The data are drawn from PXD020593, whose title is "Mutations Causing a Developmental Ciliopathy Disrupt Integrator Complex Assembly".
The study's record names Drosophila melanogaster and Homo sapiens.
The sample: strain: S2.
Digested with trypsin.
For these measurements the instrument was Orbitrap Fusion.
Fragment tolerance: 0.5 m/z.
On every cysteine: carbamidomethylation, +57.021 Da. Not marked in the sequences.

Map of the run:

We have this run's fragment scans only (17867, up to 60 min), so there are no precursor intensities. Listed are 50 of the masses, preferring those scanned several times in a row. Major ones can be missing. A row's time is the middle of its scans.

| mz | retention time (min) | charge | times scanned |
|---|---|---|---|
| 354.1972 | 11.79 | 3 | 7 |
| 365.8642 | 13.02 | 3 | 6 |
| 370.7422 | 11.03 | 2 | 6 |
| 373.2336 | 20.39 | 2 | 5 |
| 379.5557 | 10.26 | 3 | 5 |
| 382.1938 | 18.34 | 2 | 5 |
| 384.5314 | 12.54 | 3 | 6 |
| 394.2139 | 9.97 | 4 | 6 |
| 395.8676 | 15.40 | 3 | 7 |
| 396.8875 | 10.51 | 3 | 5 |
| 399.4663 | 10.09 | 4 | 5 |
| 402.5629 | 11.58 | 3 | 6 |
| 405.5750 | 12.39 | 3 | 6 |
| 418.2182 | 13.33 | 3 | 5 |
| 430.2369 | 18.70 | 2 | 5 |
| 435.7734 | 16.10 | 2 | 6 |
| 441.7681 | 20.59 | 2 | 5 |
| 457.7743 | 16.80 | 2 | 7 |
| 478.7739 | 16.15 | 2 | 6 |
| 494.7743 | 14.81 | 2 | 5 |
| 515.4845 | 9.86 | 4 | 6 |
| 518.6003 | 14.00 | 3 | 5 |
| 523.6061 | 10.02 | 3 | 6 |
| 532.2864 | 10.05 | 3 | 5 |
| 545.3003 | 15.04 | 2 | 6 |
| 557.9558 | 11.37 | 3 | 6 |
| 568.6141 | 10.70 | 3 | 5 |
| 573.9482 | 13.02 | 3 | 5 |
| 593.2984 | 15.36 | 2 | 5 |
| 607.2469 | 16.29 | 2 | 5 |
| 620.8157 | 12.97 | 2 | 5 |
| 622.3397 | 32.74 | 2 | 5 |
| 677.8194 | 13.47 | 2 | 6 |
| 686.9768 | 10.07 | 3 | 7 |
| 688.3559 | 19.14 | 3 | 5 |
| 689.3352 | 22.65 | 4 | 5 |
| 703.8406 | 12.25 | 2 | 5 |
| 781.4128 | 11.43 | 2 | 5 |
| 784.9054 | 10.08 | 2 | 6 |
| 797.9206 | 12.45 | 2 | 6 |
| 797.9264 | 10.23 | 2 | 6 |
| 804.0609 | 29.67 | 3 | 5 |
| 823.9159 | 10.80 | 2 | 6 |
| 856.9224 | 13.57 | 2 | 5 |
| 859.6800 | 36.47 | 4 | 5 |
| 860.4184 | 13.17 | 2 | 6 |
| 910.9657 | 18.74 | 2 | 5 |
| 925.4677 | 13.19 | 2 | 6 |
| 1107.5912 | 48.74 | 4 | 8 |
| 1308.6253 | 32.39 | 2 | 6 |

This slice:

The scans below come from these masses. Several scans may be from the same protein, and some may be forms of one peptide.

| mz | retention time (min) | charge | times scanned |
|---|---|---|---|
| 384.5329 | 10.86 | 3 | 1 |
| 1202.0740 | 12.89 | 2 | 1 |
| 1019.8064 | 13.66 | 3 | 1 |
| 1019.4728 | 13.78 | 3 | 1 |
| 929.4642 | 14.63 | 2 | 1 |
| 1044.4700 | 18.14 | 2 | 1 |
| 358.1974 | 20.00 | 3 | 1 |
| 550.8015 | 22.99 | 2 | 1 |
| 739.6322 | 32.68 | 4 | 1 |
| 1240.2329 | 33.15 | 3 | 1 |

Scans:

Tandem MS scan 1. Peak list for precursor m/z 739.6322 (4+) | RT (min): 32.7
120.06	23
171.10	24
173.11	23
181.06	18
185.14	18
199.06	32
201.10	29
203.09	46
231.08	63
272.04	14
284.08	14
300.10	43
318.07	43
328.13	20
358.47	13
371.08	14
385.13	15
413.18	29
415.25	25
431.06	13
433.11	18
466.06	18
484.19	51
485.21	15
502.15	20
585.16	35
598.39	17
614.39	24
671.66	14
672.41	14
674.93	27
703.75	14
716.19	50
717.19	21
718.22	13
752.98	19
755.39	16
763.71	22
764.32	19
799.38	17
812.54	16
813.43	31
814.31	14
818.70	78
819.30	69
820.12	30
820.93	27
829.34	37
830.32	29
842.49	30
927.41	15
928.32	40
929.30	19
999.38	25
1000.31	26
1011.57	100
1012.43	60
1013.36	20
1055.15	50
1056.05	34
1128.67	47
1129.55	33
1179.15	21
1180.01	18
Shortlist:
  TESLAPTFSPATLHQDFLAVIMTHTAR (0.99)
Interpreted peaks:
- 120.06: imm(F)
- 203.09: a2
- 231.08: b2
- 300.10: b3-H2O or b6(2+)
- 318.07: b3
- 413.18: b4-H2O
- 431.06: b4
- 484.19: y4
- 485.21: y4+i
- 502.15: b5
- 585.16: y5
- 674.93: y18(3+)
- 703.75: y19(3+)
- 716.19: y6
- 717.19: y6+i
- 752.98: y20(3+)
- 818.70: y22(3+)
- 829.34: y7
- 842.49: y23(3+)
- 927.41: y16(2+)
- 928.32: y8
- 929.30: y8+i
- 999.38: y9
- 1011.57: y18(2+)
- 1055.15: y19(2+)
- 1128.67: y20(2+)
- 1179.15: y21(2+)

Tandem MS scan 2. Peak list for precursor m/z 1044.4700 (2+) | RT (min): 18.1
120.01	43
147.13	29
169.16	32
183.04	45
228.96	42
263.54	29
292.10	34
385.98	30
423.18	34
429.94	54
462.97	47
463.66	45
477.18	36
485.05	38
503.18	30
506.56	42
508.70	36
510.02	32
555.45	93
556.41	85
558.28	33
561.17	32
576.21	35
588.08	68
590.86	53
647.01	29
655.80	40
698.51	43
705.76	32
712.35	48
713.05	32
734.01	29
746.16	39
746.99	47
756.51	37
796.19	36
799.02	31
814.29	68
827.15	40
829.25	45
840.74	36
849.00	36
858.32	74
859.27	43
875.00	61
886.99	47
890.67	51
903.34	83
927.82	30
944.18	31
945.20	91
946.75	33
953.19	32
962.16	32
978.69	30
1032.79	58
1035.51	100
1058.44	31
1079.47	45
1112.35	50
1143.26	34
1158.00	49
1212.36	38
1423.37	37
Shortlist:
  NNSCDTPSPGISPNAIGGDSK (0.99)
Interpreted peaks:
- 147.13: y1
- 228.96: b2
- 462.97: y5
- 558.28: y12(2+)
- 576.21: y6
- 590.86: b5
- 647.01: y7
- 858.32: y9
- 859.27: y9+i
- 886.99: y18(2+)
- 945.20: y10
- 1035.51: precursor-H2O(2+)
- 1058.44: y11
- 1143.26: b11
- 1212.36: y13

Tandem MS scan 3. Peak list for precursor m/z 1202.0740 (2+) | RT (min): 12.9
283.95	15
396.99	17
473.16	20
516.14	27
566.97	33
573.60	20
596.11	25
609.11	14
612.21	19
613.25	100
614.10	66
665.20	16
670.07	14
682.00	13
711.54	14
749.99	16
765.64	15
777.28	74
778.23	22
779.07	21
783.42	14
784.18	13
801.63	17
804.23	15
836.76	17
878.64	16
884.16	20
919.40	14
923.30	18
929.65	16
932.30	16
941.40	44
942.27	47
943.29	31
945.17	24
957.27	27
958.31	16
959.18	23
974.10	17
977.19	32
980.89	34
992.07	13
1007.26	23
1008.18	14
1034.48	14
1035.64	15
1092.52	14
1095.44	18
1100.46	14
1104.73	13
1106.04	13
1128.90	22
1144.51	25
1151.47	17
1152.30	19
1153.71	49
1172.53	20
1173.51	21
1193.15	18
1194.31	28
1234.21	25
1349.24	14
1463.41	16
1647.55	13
Shortlist:
  RGLGGGDGSAEPGVHDQNPEGLQR (0.90)
Interpreted peaks:
- 473.16: y4
- 596.11: b7-NH3
- 613.25: b7
- 670.07: b8
- 941.40: y8
- 957.27: b11
- 958.31: b11+i
- 1095.44: y22(2+)
- 1193.15: precursor-H2O(2+)

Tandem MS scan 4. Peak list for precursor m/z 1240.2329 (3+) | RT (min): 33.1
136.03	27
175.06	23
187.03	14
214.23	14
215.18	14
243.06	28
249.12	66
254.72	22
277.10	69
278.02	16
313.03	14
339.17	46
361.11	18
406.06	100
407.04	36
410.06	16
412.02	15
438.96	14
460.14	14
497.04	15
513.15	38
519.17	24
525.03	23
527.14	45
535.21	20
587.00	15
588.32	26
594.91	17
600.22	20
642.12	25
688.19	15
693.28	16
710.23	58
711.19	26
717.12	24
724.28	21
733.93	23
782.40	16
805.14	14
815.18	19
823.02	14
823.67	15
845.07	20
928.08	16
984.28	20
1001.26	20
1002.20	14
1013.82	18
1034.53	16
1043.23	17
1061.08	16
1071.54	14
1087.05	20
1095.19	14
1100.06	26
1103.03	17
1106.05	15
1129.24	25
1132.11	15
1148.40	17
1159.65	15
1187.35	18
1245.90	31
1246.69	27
Shortlist:
  LYELPLQADGQPPEDYDQLAQFWACQDQHSR (0.90)
Interpreted peaks:
- 136.03: imm(Y)
- 175.06: y1
- 249.12: a2
- 277.10: b2
- 406.06: b3
- 407.04: b3+i
- 519.17: b4
- 527.14: y4
- 642.12: y5
- 984.28: y8-NH3
- 1001.26: y8
- 1002.20: y8+i
- 1043.23: b9
- 1129.24: b20(2+)
- 1187.35: y9
- 1245.90: y20(2+)

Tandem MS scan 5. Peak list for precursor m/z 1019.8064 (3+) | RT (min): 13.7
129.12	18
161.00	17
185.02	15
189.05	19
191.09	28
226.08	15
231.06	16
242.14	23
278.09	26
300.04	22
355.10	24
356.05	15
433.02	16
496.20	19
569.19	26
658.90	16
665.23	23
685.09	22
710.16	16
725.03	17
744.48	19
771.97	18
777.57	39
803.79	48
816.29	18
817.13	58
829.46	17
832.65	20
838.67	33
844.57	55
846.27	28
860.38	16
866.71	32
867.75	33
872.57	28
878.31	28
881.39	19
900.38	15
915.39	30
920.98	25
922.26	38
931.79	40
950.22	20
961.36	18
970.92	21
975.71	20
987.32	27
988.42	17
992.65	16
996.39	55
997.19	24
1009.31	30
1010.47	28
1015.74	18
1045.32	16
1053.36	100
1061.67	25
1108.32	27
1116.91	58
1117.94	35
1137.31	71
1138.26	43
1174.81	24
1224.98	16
Shortlist:
  KPNGPGGGSEQQPEKN(deam)GAQELQNTTTESTA isolated at M+1 (0.85)
  other (0.15)
Interpreted peaks:
- 191.09: y2
- 226.08: b2
- 278.09: y3
- 569.19: b12(2+)
- 665.23: b8
- 710.16: y7
- 803.79: b16(2+)
- 832.65: b17(2+)
- 867.75: b18(2+)
- 881.39: b10
- 931.79: b19(2+)
- 987.32: b20-H2O(2+)
- 996.39: b20(2+)
- 1009.31: b11
- 1053.36: b21(2+)
- 1116.91: b22(2+)
- 1137.31: b12
- 1138.26: b12+i
- 1224.98: y23(2+) or b24(2+)

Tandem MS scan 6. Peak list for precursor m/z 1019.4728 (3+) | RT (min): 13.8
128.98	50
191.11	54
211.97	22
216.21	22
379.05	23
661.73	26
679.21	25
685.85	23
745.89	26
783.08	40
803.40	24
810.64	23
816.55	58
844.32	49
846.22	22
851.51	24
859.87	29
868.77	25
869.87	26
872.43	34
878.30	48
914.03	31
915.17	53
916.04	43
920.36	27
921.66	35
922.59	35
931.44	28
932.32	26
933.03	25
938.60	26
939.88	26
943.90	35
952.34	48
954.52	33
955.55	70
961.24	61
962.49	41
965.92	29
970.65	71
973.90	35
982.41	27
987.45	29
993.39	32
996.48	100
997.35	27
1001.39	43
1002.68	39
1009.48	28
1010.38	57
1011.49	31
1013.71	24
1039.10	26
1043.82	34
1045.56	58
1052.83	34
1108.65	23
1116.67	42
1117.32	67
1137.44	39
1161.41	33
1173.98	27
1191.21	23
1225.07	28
Shortlist:
  KPNGPGGGSEQQPEKN(deam)GAQELQNTTTESTA (0.55)
  KPN(deam)GPGGGSEQQPEKNGAQELQNTTTESTA (0.05)
  KPNGPGGGSEQQPEKNGAQ(deam)ELQNTTTESTA (0.05)
  other (0.35)
Too few site-determining ions to place the modification firmly.
Interpreted peaks (top candidate):
- 191.11: y2
- 379.05: b4-H2O
- 783.08: b23(3+)
- 952.34: y9
- 987.45: b20-H2O(2+)
- 996.48: b20(2+)
- 1009.48: b11
- 1013.71: precursor-H2O(3+)
- 1052.83: b21(2+)
- 1117.32: b22(2+)
- 1137.44: b12
- 1173.98: b23(2+)
- 1225.07: y23(2+) or b24(2+)

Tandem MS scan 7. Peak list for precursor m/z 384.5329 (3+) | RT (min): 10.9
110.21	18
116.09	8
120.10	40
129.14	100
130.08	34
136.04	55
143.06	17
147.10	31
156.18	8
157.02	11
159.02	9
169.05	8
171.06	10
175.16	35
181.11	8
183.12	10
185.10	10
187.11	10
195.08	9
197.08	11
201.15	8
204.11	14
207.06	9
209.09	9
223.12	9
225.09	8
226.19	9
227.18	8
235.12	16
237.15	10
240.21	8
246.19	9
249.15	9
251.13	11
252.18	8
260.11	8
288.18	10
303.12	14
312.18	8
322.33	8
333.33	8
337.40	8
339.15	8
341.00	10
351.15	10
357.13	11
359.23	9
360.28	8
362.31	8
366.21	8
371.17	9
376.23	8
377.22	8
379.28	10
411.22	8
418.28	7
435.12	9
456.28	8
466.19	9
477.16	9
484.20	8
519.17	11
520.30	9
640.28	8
Shortlist:
  KEHGSFYVGK (0.99)
Interpreted peaks:
- 110.21: imm(H)
- 120.10: imm(F)
- 129.14: y1-H2O
- 136.04: imm(Y)
- 147.10: y1
- 187.11: y2-NH3
- 204.11: y2
- 240.21: b2-H2O
- 303.12: y3
- 379.28: y7(2+)
- 466.19: y4

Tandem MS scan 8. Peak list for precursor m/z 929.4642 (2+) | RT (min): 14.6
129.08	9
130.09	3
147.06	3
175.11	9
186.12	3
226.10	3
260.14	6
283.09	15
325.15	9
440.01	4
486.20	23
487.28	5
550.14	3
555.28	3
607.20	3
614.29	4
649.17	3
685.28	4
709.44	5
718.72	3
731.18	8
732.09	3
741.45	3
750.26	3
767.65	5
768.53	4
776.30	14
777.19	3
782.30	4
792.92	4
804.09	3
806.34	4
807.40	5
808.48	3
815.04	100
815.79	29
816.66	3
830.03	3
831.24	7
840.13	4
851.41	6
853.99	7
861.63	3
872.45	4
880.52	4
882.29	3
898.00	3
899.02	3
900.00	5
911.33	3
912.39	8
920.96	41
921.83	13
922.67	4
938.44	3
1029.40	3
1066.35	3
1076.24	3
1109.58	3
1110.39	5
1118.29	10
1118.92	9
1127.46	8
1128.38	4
Shortlist:
  NDTREDVFVHQSAIAR (0.99)
Interpreted peaks:
- 175.11: y1
- 731.18: b6
- 732.09: b6+i
- 782.30: y7
- 815.04: y14(2+)
- 1109.58: y10-H2O
- 1127.46: y10
- 1128.38: y10+i

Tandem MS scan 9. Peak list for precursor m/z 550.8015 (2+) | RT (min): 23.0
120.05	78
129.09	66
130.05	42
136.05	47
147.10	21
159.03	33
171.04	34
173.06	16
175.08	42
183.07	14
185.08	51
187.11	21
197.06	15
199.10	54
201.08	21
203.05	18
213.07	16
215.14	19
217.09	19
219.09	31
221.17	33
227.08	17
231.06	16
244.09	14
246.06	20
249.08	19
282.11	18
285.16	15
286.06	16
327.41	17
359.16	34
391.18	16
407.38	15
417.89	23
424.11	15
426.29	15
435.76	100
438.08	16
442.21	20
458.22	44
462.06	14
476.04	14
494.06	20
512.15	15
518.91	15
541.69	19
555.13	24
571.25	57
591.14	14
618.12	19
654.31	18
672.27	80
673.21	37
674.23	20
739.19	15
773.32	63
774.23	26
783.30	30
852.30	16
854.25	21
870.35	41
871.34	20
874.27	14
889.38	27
Shortlist:
  DDPTTLVLAR (0.99)
Interpreted peaks:
- 175.08: y1
- 231.06: b2
- 246.06: y2
- 286.06: y5(2+)
- 359.16: y3
- 435.76: y8(2+)
- 458.22: y4
- 512.15: b5-H2O
- 541.69: precursor-H2O(2+)
- 571.25: y5
- 654.31: y6-H2O
- 672.27: y6
- 673.21: y6+i
- 773.32: y7
- 774.23: y7+i
- 870.35: y8
- 871.34: y8+i

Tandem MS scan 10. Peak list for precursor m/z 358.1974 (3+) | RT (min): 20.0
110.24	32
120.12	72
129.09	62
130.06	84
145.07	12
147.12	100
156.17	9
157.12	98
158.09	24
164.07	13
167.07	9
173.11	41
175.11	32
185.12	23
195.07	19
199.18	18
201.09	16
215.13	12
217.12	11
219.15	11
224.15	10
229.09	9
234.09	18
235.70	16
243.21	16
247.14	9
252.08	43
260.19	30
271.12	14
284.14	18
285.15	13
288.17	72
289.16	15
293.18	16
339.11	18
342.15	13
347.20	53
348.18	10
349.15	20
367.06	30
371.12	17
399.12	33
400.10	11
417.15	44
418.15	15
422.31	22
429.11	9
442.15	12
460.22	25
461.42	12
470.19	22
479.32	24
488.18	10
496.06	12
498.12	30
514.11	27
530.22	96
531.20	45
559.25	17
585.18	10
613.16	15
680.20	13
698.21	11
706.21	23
Shortlist: unknown

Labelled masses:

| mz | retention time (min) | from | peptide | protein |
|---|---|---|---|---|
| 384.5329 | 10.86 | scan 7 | KEHGSFYVGK | RpL35A |
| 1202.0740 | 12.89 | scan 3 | RGLGGGDGSAEPGVHDQNPEGLQR | yps |
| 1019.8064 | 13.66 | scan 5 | KPNGPGGGSEQQPEKN(deam)GAQELQNTTTESTA isolated at M+1 | yps |
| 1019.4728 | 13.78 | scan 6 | KPNGPGGGSEQQPEKN(deam)GAQELQNTTTESTA (uncertain) | yps, if the peptide is right |
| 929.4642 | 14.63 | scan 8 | NDTREDVFVHQSAIAR | yps |
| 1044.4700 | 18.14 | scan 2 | NNSCDTPSPGISPNAIGGDSK | Kdm2 |
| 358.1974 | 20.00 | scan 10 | unknown | - |
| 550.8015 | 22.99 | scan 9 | DDPTTLVLAR | Uncharacterized protein (C5I7B3) |
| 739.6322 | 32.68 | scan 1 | TESLAPTFSPATLHQDFLAVIMTHTAR | Uncharacterized protein (C5I7B3) |
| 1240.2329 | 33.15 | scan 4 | LYELPLQADGQPPEDYDQLAQFWACQDQHSR | Uncharacterized protein (C5I7B3) |

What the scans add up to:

- Scans 1, 4 and 9: 3 peptides of Uncharacterized protein (CG9114, C5I7B3). These scans cover residues 32-41, 305-335 and 402-428 of its 621 residues.
- Scans 3, 5 and 8: 3 peptides of LD37574p (yps, Q95RE4). These scans cover residues 81-96, 242-265 and 323-352 of its 352 residues. Scan 6 may belong here too.